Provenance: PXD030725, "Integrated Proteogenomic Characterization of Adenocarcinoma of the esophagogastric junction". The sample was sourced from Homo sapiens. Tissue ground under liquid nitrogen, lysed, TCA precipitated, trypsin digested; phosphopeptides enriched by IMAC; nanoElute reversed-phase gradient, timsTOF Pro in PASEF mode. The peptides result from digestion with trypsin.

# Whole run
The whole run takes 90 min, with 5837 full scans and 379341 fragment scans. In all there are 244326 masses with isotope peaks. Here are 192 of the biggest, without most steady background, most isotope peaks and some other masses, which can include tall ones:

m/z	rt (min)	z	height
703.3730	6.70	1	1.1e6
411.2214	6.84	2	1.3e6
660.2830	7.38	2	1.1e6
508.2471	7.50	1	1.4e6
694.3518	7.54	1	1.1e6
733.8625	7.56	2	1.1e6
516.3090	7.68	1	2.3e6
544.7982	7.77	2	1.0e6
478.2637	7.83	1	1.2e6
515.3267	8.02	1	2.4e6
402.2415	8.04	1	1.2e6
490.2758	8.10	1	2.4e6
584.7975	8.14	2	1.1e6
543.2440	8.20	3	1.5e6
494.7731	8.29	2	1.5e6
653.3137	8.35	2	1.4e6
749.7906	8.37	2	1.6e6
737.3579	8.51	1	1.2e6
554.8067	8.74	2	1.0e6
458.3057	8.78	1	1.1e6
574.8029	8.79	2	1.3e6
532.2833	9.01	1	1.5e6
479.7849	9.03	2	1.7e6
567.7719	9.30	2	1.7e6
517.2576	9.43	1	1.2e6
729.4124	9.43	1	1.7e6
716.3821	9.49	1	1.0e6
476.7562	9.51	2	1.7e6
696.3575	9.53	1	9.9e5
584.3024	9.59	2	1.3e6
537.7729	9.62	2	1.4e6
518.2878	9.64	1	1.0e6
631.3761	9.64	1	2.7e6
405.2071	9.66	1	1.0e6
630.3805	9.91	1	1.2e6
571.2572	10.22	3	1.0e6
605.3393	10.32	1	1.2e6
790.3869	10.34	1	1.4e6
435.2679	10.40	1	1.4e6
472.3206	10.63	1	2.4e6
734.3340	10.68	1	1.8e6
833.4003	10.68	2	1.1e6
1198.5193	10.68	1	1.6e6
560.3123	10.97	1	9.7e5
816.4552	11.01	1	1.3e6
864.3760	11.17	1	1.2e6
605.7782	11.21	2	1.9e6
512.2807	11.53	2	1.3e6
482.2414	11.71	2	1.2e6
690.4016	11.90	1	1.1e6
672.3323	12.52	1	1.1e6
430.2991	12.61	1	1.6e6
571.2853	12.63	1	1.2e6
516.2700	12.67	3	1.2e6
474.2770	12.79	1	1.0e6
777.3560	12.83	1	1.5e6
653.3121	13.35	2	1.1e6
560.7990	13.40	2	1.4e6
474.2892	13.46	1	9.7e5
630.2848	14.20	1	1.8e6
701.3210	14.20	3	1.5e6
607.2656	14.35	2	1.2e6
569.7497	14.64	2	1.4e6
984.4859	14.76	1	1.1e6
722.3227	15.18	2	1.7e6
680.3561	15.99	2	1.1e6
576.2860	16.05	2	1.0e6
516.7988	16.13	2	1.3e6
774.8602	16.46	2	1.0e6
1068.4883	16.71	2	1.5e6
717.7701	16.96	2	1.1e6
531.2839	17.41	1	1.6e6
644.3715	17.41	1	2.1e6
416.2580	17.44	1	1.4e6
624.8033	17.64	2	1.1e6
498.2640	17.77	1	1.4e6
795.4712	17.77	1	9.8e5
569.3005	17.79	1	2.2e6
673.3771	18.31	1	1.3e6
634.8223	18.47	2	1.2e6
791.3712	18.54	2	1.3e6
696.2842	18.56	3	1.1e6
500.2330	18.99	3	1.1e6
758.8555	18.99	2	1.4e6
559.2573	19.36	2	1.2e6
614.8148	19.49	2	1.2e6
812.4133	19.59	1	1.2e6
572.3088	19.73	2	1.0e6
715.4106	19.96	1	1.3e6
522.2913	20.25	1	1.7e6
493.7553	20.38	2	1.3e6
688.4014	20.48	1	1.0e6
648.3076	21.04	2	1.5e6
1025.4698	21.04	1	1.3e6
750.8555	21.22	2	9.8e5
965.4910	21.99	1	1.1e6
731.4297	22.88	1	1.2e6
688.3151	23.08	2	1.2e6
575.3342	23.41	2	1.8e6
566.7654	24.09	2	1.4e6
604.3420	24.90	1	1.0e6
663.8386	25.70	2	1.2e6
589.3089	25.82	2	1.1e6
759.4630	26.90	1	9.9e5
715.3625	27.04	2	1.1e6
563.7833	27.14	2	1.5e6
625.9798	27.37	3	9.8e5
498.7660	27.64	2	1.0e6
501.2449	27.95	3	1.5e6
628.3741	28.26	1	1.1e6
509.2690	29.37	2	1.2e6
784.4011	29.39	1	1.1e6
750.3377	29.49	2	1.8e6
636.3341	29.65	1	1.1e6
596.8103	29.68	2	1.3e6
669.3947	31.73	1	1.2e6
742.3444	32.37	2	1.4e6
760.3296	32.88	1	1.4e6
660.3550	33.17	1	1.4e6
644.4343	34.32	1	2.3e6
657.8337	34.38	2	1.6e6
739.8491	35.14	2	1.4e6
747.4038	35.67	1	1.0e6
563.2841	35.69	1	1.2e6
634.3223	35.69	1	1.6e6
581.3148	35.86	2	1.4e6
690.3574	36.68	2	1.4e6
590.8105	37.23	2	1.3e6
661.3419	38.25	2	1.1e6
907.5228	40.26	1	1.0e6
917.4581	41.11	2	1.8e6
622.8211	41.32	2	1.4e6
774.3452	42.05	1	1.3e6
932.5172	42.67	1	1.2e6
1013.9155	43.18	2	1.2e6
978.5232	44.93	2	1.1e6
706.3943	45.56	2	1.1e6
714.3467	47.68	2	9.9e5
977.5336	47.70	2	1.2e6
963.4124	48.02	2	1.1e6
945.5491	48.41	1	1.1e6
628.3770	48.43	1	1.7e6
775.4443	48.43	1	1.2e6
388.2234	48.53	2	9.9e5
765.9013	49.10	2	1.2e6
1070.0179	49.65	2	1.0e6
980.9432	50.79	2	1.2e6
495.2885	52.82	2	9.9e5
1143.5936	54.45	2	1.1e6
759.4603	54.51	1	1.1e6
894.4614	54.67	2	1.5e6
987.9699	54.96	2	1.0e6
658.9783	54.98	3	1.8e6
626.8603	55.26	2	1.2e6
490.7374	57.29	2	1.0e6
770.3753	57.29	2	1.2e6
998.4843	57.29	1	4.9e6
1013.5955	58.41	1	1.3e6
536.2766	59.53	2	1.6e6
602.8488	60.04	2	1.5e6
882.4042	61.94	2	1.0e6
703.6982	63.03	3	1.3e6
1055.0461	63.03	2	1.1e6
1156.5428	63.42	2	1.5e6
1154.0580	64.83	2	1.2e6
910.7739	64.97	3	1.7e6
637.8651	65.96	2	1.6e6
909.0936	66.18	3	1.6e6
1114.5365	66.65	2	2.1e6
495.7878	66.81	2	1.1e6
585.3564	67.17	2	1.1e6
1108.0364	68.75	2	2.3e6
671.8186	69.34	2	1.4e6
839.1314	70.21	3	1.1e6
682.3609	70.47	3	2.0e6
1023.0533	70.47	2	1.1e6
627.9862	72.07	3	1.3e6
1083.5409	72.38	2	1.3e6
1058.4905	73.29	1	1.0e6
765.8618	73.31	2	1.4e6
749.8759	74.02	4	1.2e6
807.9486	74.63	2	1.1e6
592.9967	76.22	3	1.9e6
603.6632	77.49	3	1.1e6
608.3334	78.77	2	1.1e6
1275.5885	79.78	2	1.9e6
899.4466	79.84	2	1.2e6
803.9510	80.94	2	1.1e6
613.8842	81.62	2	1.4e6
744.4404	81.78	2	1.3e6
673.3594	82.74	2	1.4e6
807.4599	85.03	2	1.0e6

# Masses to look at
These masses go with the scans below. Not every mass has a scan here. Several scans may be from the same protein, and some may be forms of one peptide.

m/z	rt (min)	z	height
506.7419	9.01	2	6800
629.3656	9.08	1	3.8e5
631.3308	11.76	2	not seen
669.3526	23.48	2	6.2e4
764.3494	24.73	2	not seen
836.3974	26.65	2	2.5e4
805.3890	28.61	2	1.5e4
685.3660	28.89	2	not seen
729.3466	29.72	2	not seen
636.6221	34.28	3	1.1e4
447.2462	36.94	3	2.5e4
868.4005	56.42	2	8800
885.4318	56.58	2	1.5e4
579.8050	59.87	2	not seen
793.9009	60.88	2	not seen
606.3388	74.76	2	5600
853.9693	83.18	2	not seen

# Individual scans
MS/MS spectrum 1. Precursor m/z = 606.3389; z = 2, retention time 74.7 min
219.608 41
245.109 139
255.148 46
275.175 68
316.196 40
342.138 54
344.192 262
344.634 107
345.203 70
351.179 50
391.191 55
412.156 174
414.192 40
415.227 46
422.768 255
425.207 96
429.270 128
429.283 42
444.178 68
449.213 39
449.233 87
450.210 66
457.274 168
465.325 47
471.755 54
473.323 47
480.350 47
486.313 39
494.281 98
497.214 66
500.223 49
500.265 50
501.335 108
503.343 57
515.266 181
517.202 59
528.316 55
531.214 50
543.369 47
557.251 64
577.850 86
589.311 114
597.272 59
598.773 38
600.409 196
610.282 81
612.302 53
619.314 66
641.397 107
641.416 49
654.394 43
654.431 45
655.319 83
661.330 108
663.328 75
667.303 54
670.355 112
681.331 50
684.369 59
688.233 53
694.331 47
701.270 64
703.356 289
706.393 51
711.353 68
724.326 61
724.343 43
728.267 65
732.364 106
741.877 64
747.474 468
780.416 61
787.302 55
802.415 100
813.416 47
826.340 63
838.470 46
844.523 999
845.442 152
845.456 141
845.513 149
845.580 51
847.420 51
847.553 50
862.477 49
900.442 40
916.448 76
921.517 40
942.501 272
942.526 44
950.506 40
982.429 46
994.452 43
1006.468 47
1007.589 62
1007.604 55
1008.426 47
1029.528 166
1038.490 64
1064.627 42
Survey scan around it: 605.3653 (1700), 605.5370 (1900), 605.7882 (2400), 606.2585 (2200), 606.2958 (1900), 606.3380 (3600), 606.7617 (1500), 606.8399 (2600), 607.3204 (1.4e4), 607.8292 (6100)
Peak identities: y3+ +AGK at 275.175, y5+ +II at 501.335, y6+ +V at 600.409, y7+ +F at 747.474, y8+ +P at 844.523, y8++ at 422.768, y9+ +Y at 1007.589, y10+ +G at 1064.627, b6+ at 711.353
Top hit: FGYPFVIIAGK (secure, 99%)
Source protein: Probable proline--tRNA ligase, mitochondrial (PARS2, Q7L3T8)

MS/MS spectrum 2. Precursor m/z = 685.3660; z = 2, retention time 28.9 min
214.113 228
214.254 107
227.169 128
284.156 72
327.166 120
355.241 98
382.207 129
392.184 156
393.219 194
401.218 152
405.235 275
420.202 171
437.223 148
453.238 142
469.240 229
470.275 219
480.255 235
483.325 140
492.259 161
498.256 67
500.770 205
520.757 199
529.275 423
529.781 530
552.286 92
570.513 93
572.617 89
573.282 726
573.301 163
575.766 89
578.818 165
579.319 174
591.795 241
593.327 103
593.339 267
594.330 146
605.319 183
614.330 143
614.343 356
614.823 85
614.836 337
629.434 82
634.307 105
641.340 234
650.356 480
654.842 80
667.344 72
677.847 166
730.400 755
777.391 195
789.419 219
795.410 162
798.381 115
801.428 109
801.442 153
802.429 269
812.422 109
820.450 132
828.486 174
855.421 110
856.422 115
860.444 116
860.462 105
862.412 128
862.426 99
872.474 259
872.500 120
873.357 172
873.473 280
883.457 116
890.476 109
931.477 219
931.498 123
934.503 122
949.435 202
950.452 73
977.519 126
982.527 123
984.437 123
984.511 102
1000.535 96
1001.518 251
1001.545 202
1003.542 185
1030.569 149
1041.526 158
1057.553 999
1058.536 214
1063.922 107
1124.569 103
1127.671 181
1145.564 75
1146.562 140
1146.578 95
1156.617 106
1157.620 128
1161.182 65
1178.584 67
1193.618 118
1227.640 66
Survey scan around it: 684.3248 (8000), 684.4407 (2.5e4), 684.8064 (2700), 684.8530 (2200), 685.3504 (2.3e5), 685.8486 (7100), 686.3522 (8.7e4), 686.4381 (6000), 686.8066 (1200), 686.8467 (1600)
Peak identities: y3+ +FAR at 393.219, y4+ +S at 480.255, y5+ +L at 593.339, y6+ +H at 730.400, y7+ +A at 801.442, y7++ at 401.218, y8+ +A at 872.474, y9+ +Q at 1000.535, y9++ at 500.770, y10+ +G at 1057.553, y10++ at 529.275, y11+ +V at 1156.617, y11++ at 578.818, y12+ +A at 1227.640, y12++ at 614.330, b9+ at 777.391, b10+ +L at 890.476, b11+ +S at 977.519, b12+ +F at 1124.569, y9-H2O+ at 982.527, y9-NH3++ at 492.259, y10-NH3++ at 520.757, y12-H2O++ at 605.319, y13-NH3++ at 641.340, b7-NH3+ at 552.286, b10-NH3+ at 873.473, b13-NH3+ at 1178.584, y10++ 13C at 529.781, y11++ 13C at 579.319, y11+ 13C at 1157.620
Top hit: AAAVGQAAHLSFAR (secure, 99%)
Source protein: Cytochrome P450 1B1 (CYP1B1, Q16678)

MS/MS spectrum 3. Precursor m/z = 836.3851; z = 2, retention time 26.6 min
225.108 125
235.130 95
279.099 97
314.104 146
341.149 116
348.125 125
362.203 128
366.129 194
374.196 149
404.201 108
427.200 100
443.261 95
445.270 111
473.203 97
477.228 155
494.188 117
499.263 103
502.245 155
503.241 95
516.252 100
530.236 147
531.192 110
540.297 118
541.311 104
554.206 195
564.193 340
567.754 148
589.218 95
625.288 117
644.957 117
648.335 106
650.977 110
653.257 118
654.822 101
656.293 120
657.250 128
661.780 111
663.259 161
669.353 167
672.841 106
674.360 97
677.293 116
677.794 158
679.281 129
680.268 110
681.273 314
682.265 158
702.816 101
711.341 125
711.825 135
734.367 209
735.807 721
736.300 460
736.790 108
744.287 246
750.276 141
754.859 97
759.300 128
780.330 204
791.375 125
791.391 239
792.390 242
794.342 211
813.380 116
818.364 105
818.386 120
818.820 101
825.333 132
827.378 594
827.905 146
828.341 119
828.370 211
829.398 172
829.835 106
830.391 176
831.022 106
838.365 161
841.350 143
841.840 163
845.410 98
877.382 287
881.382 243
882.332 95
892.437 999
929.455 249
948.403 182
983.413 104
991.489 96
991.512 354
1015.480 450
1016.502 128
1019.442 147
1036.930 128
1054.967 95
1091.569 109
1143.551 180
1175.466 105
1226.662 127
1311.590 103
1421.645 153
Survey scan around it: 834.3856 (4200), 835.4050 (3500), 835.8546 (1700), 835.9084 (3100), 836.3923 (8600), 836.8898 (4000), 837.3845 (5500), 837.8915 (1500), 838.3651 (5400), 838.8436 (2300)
Peak identities: y3+ +SQK at 362.203, y4+ +D at 477.228, y7+ +SGL at 734.367, y8+ +G at 791.391, y9+ +T at 892.437, y10+ +V at 991.512, y14++ at 711.341, y15++ +S at 754.859, b3+ +YSN(+0.98) at 366.129, b6+ +SEV at 681.273, b7+ +V at 780.330, b8+ +T at 881.382, y14-NH3++ at 702.816, b5-H2O+ at 564.193, b6-H2O+ at 663.259, precursor-H2O++ at 827.378, y8+ 13C at 792.390
Top hit: YSN(+0.98)SEVVTGSGLDSQK (secure, 98%)
Source protein: Cytoplasmic FMR1-interacting protein 2 (CYFIP2, Q96F07)

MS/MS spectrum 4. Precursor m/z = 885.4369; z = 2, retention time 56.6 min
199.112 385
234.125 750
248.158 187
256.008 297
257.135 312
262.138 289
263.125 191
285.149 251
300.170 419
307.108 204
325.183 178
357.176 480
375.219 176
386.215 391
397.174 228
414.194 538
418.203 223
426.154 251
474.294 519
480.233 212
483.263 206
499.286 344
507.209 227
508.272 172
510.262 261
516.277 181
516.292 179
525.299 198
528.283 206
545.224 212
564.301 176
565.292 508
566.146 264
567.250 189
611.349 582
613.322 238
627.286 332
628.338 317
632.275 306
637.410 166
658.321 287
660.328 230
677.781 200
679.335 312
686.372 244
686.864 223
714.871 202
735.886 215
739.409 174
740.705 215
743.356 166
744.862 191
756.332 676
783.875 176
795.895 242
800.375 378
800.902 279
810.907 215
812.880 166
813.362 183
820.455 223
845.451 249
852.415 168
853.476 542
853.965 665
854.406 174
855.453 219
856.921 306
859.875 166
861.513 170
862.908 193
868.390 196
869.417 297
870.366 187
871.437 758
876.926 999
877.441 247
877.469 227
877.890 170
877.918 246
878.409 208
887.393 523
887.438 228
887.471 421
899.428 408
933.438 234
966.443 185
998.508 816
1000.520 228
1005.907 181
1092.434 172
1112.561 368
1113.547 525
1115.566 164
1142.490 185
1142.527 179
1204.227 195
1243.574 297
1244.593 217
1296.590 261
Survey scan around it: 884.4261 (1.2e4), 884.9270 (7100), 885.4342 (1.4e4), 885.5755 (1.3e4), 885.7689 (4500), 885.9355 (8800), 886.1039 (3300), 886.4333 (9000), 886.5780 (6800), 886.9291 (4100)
Peak identities: y2+ +DK at 262.138, y3+ +L at 375.219, y4+ +V at 474.294, y5+ +H at 611.349, y6+ +Q at 739.409, y7+ +C(+57.02) at 899.428, y8+ +V at 998.508, y9+ +N at 1112.561, y10+ +M at 1243.574, y12++ +EL at 743.356, y13++ +N at 800.375, y14++ +L at 856.921, b4+ at 414.194, b6+ +LM at 658.321, b8+ +NV at 871.437, b11+ +C(+57.02)QH at 1296.590, b4-NH3+ at 397.174, b5-NH3+ at 510.262, b8-NH3+ at 854.406, b10-NH3+ at 1142.490, precursor-NH3++ at 876.926, int(LNE) at 357.176, int(C(+57.02)QH) at 426.154
Top hit: GLNELMNVC(+57.02)QHVLDK (secure, 99%)
Source protein: DNA-directed RNA polymerases I and III subunit RPAC2 (POLR1D, P0DPB6)

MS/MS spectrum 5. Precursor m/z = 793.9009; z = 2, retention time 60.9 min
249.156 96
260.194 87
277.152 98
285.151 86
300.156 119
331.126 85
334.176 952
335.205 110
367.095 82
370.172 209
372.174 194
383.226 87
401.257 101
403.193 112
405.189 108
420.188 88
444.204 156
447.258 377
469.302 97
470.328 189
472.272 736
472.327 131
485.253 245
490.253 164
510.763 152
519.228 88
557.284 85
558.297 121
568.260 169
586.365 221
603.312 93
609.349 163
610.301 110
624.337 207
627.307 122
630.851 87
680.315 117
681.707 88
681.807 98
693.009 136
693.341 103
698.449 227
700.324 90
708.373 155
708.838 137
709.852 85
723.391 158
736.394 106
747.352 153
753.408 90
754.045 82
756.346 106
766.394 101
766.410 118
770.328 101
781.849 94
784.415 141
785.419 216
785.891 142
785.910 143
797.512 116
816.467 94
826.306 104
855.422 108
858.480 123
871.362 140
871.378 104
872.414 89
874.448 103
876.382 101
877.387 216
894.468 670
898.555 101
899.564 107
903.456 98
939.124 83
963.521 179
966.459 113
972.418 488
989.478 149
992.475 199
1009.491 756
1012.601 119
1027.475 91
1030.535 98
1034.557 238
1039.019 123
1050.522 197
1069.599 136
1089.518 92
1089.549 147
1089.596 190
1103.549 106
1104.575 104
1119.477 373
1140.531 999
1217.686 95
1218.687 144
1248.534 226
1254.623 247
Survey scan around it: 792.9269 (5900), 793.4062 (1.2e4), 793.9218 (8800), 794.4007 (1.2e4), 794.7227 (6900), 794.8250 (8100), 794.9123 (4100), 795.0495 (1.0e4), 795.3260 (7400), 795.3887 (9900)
Peak identities: y5+ at 624.337, y6+ +V at 723.391, y8+ +GN at 894.468, y9+ +D at 1009.491, y10+ +M at 1140.531, y11++ +L at 627.307, y12++ +Y at 708.838, b3+ +GLY at 334.176, b4+ +L at 447.258, b6+ +MD at 693.341, y9-NH3+ at 992.475, y12-NH3++ at 700.324
Top hit: GLYLMDGNVSNIYK (secure, 99%)
Source protein: Cytoplasmic FMR1-interacting protein 2 (CYFIP2, Q96F07)

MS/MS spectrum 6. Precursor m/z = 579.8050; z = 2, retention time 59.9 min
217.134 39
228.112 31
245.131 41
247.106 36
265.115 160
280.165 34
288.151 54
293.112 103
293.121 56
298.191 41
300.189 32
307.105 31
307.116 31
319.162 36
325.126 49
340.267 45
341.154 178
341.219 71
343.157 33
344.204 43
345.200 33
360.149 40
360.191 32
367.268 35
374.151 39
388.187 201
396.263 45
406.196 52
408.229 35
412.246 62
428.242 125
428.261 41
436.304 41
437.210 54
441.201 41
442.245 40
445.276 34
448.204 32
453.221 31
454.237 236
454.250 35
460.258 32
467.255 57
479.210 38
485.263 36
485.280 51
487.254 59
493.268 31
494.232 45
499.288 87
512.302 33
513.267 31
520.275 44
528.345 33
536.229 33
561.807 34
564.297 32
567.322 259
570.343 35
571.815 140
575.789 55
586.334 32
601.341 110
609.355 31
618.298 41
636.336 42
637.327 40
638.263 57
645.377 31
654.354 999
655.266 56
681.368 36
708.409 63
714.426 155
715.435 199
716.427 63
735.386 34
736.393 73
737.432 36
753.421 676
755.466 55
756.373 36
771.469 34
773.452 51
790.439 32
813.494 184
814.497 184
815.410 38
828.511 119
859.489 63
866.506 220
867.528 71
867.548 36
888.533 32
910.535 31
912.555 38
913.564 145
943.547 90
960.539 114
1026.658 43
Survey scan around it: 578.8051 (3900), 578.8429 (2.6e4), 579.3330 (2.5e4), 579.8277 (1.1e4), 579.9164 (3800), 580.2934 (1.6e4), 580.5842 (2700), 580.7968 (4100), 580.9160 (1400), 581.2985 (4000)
Peak identities: y3+ +NAH at 341.154, y4+ +I at 454.237, y5+ +L at 567.322, y6+ +S at 654.354, y7+ +V at 753.421, y8+ +L at 866.506, b2+ +EY at 293.112, b3+ +L at 406.196, y4-NH3+ at 437.210, y6-NH3+ at 637.327, y7-NH3+ at 736.393, b3-H2O+ at 388.187, b4-H2O+ at 487.254, a2+ at 265.115, int(LVS) at 300.189, int(LIN) at 341.219
Top hit: EYLVSLINAH (secure, 99%)
Source protein: E3 ubiquitin-protein ligase RNF31 (RNF31, Q96EP0)

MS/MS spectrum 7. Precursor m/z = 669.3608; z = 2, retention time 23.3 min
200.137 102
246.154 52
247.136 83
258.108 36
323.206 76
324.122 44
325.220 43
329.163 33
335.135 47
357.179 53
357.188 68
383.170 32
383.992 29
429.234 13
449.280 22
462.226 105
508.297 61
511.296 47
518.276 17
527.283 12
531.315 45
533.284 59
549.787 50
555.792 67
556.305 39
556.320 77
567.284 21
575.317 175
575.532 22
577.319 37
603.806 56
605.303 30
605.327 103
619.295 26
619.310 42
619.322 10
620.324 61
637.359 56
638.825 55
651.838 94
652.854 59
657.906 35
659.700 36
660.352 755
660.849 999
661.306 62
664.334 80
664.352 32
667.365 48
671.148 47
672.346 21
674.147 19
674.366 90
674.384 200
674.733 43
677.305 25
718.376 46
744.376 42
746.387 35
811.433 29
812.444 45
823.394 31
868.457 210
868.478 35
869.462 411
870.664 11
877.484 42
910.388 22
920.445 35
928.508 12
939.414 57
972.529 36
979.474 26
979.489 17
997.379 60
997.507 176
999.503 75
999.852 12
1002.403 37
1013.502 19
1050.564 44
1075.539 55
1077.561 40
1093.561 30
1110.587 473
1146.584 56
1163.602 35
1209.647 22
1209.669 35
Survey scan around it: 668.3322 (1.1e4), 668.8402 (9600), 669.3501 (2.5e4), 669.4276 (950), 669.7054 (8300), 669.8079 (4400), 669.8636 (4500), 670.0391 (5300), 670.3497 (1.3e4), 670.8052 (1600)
Peak identities: y2+ +AR at 246.154, y4+ +SE at 462.226, y5+ +L at 575.317, y6+ +V at 674.384, y7+ +H at 811.433, y8+ +G at 868.457, y9+ +E at 997.507, y10+ +L at 1110.587, y10++ at 555.792, y11+ +V at 1209.669, y11++ at 605.327, b5+ at 527.283, b6+ +H at 664.334, b11+ at 1163.602, y3-H2O+ at 357.188, y9-H2O+ at 979.489, y10-NH3+ at 1093.561, b3-H2O+ at 323.206, b7-NH3+ at 746.387, b10-NH3+ at 1075.539, b11-NH3+ at 1146.584, a2+ at 200.137, precursor-H2O++ at 660.352, precursor-NH3++ at 660.849, int(VLSE) at 429.234
Top hit: QVLEGHVLSEAR (secure, 99%)
Source protein: Cytochrome P450 1B1 (CYP1B1, Q16678)

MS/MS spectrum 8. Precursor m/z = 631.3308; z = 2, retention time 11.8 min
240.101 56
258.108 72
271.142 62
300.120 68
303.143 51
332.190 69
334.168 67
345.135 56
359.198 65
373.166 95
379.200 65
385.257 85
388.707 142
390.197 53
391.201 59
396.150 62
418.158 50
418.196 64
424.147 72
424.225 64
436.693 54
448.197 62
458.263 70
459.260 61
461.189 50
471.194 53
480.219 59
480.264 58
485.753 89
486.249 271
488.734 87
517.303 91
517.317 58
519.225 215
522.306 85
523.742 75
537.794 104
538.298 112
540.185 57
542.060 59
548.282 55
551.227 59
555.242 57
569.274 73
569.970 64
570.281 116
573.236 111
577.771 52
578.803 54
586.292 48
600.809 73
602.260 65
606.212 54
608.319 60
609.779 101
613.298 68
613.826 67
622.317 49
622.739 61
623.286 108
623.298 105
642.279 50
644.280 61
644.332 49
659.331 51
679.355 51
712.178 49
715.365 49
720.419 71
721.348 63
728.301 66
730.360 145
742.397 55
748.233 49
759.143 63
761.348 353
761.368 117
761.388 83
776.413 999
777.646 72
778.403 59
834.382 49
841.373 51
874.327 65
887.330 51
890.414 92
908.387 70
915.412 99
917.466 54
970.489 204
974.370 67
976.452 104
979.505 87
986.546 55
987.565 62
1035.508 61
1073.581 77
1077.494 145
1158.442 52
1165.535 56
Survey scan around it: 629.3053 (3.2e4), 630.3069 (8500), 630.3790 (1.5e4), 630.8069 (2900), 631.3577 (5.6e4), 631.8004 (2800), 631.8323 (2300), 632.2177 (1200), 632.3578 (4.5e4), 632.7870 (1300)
Peak identities: y4+ at 480.264, y5+ +Q at 608.319, y6+ +A at 679.355, y7+ +P at 776.413, y7++ at 388.707, y9+ +PI at 986.546, y10+ +S at 1073.581, b4+ at 373.166, b5+ +I at 486.249, b3-H2O+ at 258.108, precursor-H2O++ at 622.317
Top hit: TSSPIPAQHAPR (secure, 99%)
Source protein: E3 ubiquitin-protein ligase RNF31 (RNF31, Q96EP0)

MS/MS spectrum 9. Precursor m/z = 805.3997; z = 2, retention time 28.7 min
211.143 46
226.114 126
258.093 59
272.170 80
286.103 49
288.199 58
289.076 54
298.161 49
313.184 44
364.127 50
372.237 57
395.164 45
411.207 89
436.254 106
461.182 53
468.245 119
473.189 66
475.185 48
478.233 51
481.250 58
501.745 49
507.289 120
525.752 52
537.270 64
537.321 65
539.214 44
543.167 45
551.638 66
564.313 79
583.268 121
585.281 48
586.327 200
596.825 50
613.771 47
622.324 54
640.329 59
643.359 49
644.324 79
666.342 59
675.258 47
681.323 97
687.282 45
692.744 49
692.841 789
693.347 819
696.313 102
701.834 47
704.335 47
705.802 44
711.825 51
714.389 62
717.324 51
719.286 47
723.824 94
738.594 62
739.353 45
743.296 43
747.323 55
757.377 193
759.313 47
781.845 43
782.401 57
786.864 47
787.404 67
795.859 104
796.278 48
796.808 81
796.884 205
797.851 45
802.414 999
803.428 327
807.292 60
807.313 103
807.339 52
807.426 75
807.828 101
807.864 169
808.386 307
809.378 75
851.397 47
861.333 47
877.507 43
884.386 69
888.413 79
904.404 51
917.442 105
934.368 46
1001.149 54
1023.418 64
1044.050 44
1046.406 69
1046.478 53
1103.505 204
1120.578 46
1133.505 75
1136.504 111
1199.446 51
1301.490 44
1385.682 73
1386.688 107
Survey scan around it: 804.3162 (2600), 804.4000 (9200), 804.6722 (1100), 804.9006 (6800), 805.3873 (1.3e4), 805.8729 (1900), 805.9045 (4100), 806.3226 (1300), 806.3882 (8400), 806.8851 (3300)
Peak identities: y4+ at 537.270, y7+ +PPA at 802.414, y8+ +D at 917.442, y9+ +E at 1046.478, y10+ +G at 1103.505, y12++ +LA at 644.324, y13++ +P at 692.841, b2+ +PQ at 226.114, b4+ +PL at 436.254, b5+ +A at 507.289, b6+ +G at 564.313, b7+ +E at 693.347, b8+ +D at 808.386, b9-NH3+ at 888.413, precursor-NH3++ at 796.884, int(PL) at 211.143, int(PLAGE) at 468.245, int(PLAGED) at 583.268
Top hit: PQPLAGEDPPAYQAR (secure, 99%)
Source protein: E3 ubiquitin-protein ligase RNF31 (RNF31, Q96EP0)

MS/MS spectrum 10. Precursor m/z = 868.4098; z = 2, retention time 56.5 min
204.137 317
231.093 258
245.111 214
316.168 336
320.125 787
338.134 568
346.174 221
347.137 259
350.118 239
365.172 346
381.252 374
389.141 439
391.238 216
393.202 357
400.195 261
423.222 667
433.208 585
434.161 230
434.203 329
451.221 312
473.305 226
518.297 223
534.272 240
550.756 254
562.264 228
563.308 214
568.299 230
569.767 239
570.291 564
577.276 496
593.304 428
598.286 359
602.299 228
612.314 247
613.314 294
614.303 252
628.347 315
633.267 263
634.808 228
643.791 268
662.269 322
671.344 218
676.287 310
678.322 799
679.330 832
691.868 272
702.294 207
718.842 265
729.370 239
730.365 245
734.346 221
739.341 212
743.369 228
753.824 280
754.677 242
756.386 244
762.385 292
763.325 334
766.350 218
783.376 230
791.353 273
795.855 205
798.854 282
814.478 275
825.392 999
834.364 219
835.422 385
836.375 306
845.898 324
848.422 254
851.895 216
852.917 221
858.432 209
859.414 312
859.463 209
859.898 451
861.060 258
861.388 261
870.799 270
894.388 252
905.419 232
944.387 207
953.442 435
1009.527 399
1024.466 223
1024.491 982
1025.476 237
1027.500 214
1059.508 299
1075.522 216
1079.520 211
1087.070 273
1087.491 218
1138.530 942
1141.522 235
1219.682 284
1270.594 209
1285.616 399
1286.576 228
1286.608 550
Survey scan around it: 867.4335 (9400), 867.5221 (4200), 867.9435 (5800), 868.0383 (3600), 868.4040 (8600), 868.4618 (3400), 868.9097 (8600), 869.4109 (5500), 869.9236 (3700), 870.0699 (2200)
Peak identities: y2+ +GK at 204.137, y5+ +NVC(+57.02) at 577.276, y6+ +T at 678.322, y7+ +F at 825.392, y8+ +Q at 953.442, y9+ +A at 1024.491, y10+ +N at 1138.530, y10++ at 569.767, y11+ +F at 1285.616, y13++ +SI at 743.369, b3+ +YSS at 338.134, b4+ +I at 451.221, b5+ +F at 598.286, b7+ +NA at 783.376, y3-NH3+ at 347.137, y13-H2O++ at 734.346, b3-H2O+ at 320.125, b4-H2O+ at 433.208, b7-NH3+ at 766.350, b8-NH3+ at 894.388, b10-H2O+ at 1141.522, a4+ at 423.222, a5+ at 570.291, precursor-H2O++ at 859.414, precursor-NH3++ at 859.898, y11+ 13C at 1286.608
Top hit: YSSIFNAQFTNVC(+57.02)GK (secure, 99%)
Source protein: Probable proline--tRNA ligase, mitochondrial (PARS2, Q7L3T8)

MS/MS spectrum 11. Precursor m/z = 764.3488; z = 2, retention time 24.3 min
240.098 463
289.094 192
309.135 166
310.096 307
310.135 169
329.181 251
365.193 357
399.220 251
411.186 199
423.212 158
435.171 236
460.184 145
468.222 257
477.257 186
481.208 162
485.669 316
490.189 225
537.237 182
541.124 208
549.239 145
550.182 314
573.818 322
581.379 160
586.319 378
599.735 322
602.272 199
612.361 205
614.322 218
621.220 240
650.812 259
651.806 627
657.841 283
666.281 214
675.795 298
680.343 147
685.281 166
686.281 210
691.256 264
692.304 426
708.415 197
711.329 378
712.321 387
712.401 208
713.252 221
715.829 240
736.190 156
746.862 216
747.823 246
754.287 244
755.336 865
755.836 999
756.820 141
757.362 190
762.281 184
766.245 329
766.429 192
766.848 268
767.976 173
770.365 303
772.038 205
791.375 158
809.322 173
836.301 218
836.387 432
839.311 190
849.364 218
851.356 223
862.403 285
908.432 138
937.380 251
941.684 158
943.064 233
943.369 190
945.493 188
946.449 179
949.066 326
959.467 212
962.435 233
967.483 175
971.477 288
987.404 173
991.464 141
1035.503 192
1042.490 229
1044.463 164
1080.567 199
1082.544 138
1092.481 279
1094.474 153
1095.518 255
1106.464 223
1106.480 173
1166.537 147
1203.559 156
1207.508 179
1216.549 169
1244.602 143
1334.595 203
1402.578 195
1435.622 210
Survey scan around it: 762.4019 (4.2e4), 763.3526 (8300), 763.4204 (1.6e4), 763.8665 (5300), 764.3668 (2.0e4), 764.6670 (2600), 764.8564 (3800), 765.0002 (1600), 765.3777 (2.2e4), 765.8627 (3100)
Peak identities: y5+ at 692.304, y6+ +V at 791.375, y7+ +A at 862.403, y8+ +E at 991.464, y9+ +D at 1106.480, b3+ +HGN at 309.135, b5+ +LD at 537.237, b6+ +E at 666.281, b8+ +AV at 836.387, b10+ +EE at 1094.474, precursor-H2O++ at 755.336, precursor-NH3++ at 755.836
Top hit: HGNLDEAVEEC(+57.02)VR (secure, 99%)
Source protein: E3 ubiquitin-protein ligase RNF31 (RNF31, Q96EP0)

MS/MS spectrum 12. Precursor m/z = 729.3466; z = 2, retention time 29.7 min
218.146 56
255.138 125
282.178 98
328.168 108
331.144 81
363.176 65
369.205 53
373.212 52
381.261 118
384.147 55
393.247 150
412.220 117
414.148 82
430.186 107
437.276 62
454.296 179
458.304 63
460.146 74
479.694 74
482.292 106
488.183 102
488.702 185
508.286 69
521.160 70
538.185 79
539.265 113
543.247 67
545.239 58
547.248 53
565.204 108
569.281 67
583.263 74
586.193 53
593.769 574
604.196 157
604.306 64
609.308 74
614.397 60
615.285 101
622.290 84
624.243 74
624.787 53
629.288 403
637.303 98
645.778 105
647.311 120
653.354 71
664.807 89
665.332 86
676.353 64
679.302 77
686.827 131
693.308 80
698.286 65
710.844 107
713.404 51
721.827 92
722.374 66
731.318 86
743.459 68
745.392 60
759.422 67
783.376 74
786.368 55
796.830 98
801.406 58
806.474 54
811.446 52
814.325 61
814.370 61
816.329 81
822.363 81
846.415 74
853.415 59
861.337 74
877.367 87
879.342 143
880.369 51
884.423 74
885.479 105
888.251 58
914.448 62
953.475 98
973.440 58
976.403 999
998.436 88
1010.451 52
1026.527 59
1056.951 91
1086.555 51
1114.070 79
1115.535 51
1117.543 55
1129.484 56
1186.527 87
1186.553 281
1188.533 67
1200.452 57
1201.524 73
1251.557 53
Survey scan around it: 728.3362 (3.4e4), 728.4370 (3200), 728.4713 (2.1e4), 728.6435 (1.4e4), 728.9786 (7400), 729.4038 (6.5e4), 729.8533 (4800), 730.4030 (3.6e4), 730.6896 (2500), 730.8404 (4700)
Peak identities: y3+ +PEK at 373.212, y8+ at 879.342, y9+ +P at 976.403, y9++ at 488.702, y10++ +L at 545.239, y11+ +P at 1186.527, y11++ at 593.769, y12++ +A at 629.288, b4+ at 369.205, b5+ +L at 482.292, y8-H2O+ at 861.337, y9-H2O++ at 479.694, a5+ at 454.296, int(APL) at 282.178, int(PSSC(+57.02)GD) at 604.196
Top hit: LSAPLPSSC(+57.02)GDPEK (probable, 90%)
Source protein: E3 ubiquitin-protein ligase RNF31 (RNF31, Q96EP0)

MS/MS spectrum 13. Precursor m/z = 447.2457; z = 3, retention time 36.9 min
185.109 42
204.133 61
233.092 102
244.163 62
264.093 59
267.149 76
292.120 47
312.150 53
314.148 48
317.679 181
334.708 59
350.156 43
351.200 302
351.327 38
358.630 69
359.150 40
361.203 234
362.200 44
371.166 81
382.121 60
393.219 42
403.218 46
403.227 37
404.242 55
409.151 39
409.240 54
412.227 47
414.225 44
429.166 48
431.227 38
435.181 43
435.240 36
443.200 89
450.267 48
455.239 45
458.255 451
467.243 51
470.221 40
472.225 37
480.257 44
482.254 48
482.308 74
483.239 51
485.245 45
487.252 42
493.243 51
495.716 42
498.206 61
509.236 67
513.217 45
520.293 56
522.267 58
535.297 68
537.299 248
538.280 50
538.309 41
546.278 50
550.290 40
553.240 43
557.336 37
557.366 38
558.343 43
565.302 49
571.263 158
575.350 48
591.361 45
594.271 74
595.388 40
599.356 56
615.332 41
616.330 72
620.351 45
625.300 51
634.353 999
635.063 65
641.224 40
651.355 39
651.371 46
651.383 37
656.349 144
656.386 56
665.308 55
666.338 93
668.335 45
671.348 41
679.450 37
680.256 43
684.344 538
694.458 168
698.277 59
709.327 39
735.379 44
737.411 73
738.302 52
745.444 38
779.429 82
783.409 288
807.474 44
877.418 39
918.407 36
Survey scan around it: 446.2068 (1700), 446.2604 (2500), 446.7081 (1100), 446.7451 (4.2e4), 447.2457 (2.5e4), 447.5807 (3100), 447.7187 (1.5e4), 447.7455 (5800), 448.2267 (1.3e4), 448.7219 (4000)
Peak identities: y3+ +VDK at 361.203, y4+ +P at 458.255, y5+ +V at 557.336, y6+ +V at 656.386, b4+ at 443.200, b6+ +AG at 571.263, b7+ +L at 684.344, b8+ +V at 783.409, y11-H2O++ at 537.299, b6-H2O+ at 553.240, b7-H2O+ at 666.338, a7+ at 656.349
Top hit: TFHGAGLVVPVDK (secure, 98%)
Source protein: Histone PARylation factor 1 (HPF1, Q9NWY4)

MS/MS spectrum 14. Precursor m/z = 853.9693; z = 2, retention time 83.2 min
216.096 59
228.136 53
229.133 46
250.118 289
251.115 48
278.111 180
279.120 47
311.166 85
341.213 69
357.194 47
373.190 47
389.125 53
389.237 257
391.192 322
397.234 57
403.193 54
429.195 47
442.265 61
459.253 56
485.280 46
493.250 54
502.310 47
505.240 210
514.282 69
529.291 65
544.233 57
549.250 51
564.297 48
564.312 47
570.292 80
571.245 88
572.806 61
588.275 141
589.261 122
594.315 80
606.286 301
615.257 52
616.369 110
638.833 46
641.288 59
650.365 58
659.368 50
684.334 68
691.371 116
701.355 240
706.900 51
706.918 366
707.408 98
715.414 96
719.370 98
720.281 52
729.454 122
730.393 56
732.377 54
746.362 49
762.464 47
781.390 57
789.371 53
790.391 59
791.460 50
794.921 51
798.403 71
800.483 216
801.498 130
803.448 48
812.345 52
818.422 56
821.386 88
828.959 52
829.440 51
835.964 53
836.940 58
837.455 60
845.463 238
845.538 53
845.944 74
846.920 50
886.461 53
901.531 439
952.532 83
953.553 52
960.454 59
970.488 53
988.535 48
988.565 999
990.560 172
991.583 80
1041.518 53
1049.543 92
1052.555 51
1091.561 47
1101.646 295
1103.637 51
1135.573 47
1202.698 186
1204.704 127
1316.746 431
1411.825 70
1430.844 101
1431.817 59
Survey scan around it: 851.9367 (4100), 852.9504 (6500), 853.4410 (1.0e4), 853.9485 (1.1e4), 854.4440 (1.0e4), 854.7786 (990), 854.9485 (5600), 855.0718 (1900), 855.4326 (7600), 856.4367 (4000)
Peak identities: y3+ +LEK at 389.237, y5+ +NI at 616.369, y6+ +L at 729.454, y7+ +A at 800.483, y8+ +T at 901.531, y9+ +S at 988.565, y10+ +L at 1101.646, y11+ +T at 1202.698, y12+ +N at 1316.746, y13++ +L at 715.414, b2+ +NY at 278.111, b3+ +L at 391.192, b4+ +N at 505.240, b5+ +T at 606.286, b6+ +L at 719.370, b10+ at 1091.561, y8-H2O++ at 442.265, y12-NH3++ at 650.365, y13-H2O+ at 1411.825, y13-NH3++ at 706.900, b3-H2O+ at 373.190, b5-H2O+ at 588.275, b5-NH3+ at 589.261, b6-H2O+ at 701.355, b7-NH3+ at 789.371, a2+ at 250.118, a6+ at 691.371, precursor-NH3++ at 845.463, int(NT) at 216.096, int(LN) at 228.136
Top hit: NYLNTLSTALNILEK (secure, 99%)
Source protein: E3 ubiquitin-protein ligase RNF31 (RNF31, Q96EP0)

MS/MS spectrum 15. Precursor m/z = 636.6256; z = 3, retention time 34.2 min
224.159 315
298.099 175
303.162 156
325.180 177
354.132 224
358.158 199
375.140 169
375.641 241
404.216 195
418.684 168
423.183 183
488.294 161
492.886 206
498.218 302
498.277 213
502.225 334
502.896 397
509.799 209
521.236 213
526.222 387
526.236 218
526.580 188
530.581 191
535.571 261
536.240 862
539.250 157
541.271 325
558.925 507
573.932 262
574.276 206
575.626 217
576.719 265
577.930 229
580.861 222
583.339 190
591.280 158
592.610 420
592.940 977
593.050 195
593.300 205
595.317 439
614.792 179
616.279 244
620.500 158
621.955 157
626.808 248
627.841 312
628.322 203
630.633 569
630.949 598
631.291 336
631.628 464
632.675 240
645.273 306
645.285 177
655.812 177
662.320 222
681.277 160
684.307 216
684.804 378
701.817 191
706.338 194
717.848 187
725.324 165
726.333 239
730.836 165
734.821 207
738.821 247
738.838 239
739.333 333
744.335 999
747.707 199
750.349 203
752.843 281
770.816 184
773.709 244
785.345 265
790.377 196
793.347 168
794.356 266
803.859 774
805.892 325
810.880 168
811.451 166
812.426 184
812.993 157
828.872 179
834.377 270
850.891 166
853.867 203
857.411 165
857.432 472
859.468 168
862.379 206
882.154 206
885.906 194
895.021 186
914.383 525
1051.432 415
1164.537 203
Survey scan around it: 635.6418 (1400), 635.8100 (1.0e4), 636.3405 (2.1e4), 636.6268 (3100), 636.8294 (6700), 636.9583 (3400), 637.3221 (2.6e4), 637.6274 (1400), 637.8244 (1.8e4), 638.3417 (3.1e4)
Peak identities: y3+ +LGN at 303.162, y4+ +T at 404.216, y5+ +H at 541.271, y7+ +ED at 785.345, y8+ +E at 914.383, y9+ +H at 1051.432, y9++ at 526.222, y10+ +L at 1164.537, y14++ at 805.892, y15++ +C(+57.02) at 885.906, b2+ +HC(+57.02) at 298.099, b4+ +VT at 498.218, b5+ +F at 645.285, b6+ +V at 744.335, b7+ +L at 857.432, b11++ at 684.307, b12++ +H at 752.843, b6-H2O+ at 726.333, b13-H2O++ at 794.356, b14-H2O++ at 850.891, precursor-H2O+++ at 630.633, precursor-NH3+++ at 630.949
Top hit: HC(+57.02)VTFVLHEEDHTLGN (secure, 99%)
Source protein: DNA-directed RNA polymerases I and III subunit RPAC2 (POLR1D, P0DPB6)

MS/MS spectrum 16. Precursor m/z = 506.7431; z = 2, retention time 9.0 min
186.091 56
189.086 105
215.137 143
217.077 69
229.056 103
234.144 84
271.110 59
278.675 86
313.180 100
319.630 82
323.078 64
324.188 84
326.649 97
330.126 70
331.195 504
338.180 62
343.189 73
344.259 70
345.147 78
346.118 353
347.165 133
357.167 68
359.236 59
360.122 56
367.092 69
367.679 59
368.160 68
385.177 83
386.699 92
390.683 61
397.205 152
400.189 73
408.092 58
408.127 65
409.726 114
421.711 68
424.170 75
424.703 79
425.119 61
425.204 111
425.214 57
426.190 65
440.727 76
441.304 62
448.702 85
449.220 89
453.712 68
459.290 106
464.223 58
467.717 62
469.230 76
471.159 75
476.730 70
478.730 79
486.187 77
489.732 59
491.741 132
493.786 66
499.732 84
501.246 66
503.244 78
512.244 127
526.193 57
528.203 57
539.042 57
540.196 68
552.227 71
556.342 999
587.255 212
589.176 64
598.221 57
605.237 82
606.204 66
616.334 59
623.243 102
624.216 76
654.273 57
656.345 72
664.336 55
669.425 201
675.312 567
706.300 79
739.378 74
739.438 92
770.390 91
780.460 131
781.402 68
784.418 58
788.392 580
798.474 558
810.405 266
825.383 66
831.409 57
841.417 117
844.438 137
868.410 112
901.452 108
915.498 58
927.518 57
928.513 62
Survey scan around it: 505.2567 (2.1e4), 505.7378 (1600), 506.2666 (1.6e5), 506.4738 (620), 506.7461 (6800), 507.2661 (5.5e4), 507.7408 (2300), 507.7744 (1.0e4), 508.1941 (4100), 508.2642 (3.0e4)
Peak identities: y3+ +SYR at 425.214, y4+ +S at 512.244, y6+ +IY at 788.392, b3+ +SHI at 338.180, b4+ +Y at 501.246, b6+ +SS at 675.312, y6-H2O+ at 770.390
Top hit: SHIYSSYR (favoured, 65%); else another sequence or form (outside chance, 35%)
Source protein: Cytoplasmic FMR1-interacting protein 2 (CYFIP2, Q96F07), if the peptide is right

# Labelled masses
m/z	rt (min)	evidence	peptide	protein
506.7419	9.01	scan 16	SHIYSSYR (uncertain)	CYFIP2, if the peptide is right
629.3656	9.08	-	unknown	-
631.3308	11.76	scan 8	TSSPIPAQHAPR	RNF31
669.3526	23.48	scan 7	QVLEGHVLSEAR	CYP1B1
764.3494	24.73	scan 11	HGNLDEAVEEC(+57.02)VR	RNF31
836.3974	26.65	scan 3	YSN(+0.98)SEVVTGSGLDSQK	CYFIP2
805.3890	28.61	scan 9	PQPLAGEDPPAYQAR	RNF31
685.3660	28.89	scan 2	AAAVGQAAHLSFAR	CYP1B1
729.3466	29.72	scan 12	LSAPLPSSC(+57.02)GDPEK	RNF31
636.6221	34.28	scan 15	HC(+57.02)VTFVLHEEDHTLGN	POLR1D
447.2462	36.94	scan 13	TFHGAGLVVPVDK	HPF1
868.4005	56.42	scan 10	YSSIFNAQFTNVC(+57.02)GK	PARS2
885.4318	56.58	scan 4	GLNELMNVC(+57.02)QHVLDK	POLR1D
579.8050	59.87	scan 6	EYLVSLINAH	RNF31
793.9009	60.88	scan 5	GLYLMDGNVSNIYK	CYFIP2
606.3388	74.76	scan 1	FGYPFVIIAGK	PARS2
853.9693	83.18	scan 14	NYLNTLSTALNILEK	RNF31

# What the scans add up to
- Scans 1 and 10: 2 peptides of Probable proline--tRNA ligase, mitochondrial (PARS2, Q7L3T8). These scans cover residues 317-331 and 428-438 of its 475 residues.
- Scans 2 and 7: 2 peptides of Cytochrome P450 1B1 (CYP1B1, Q16678). These scans cover residues 63-76 and 164-175 of its 543 residues.
- Scans 3 and 5: 2 peptides of Cytoplasmic FMR1-interacting protein 2 (CYFIP2, Q96F07). These scans cover residues 270-283 and 366-381 of its 1278 residues. Scan 16 may belong here too.
- Scans 4 and 15: 2 peptides of DNA-directed RNA polymerases I and III subunit RPAC2 (POLR1D, P0DPB6). These scans cover residues 38-53 and 99-113 of its 133 residues.
- Scans 6, 8, 9, 11, 12 and 14: 6 peptides of E3 ubiquitin-protein ligase RNF31 (RNF31, Q96EP0). These scans cover residues 67-81, 435-446, 465-478, 562-574, 1004-1013 and 1038-1052 of its 1072 residues.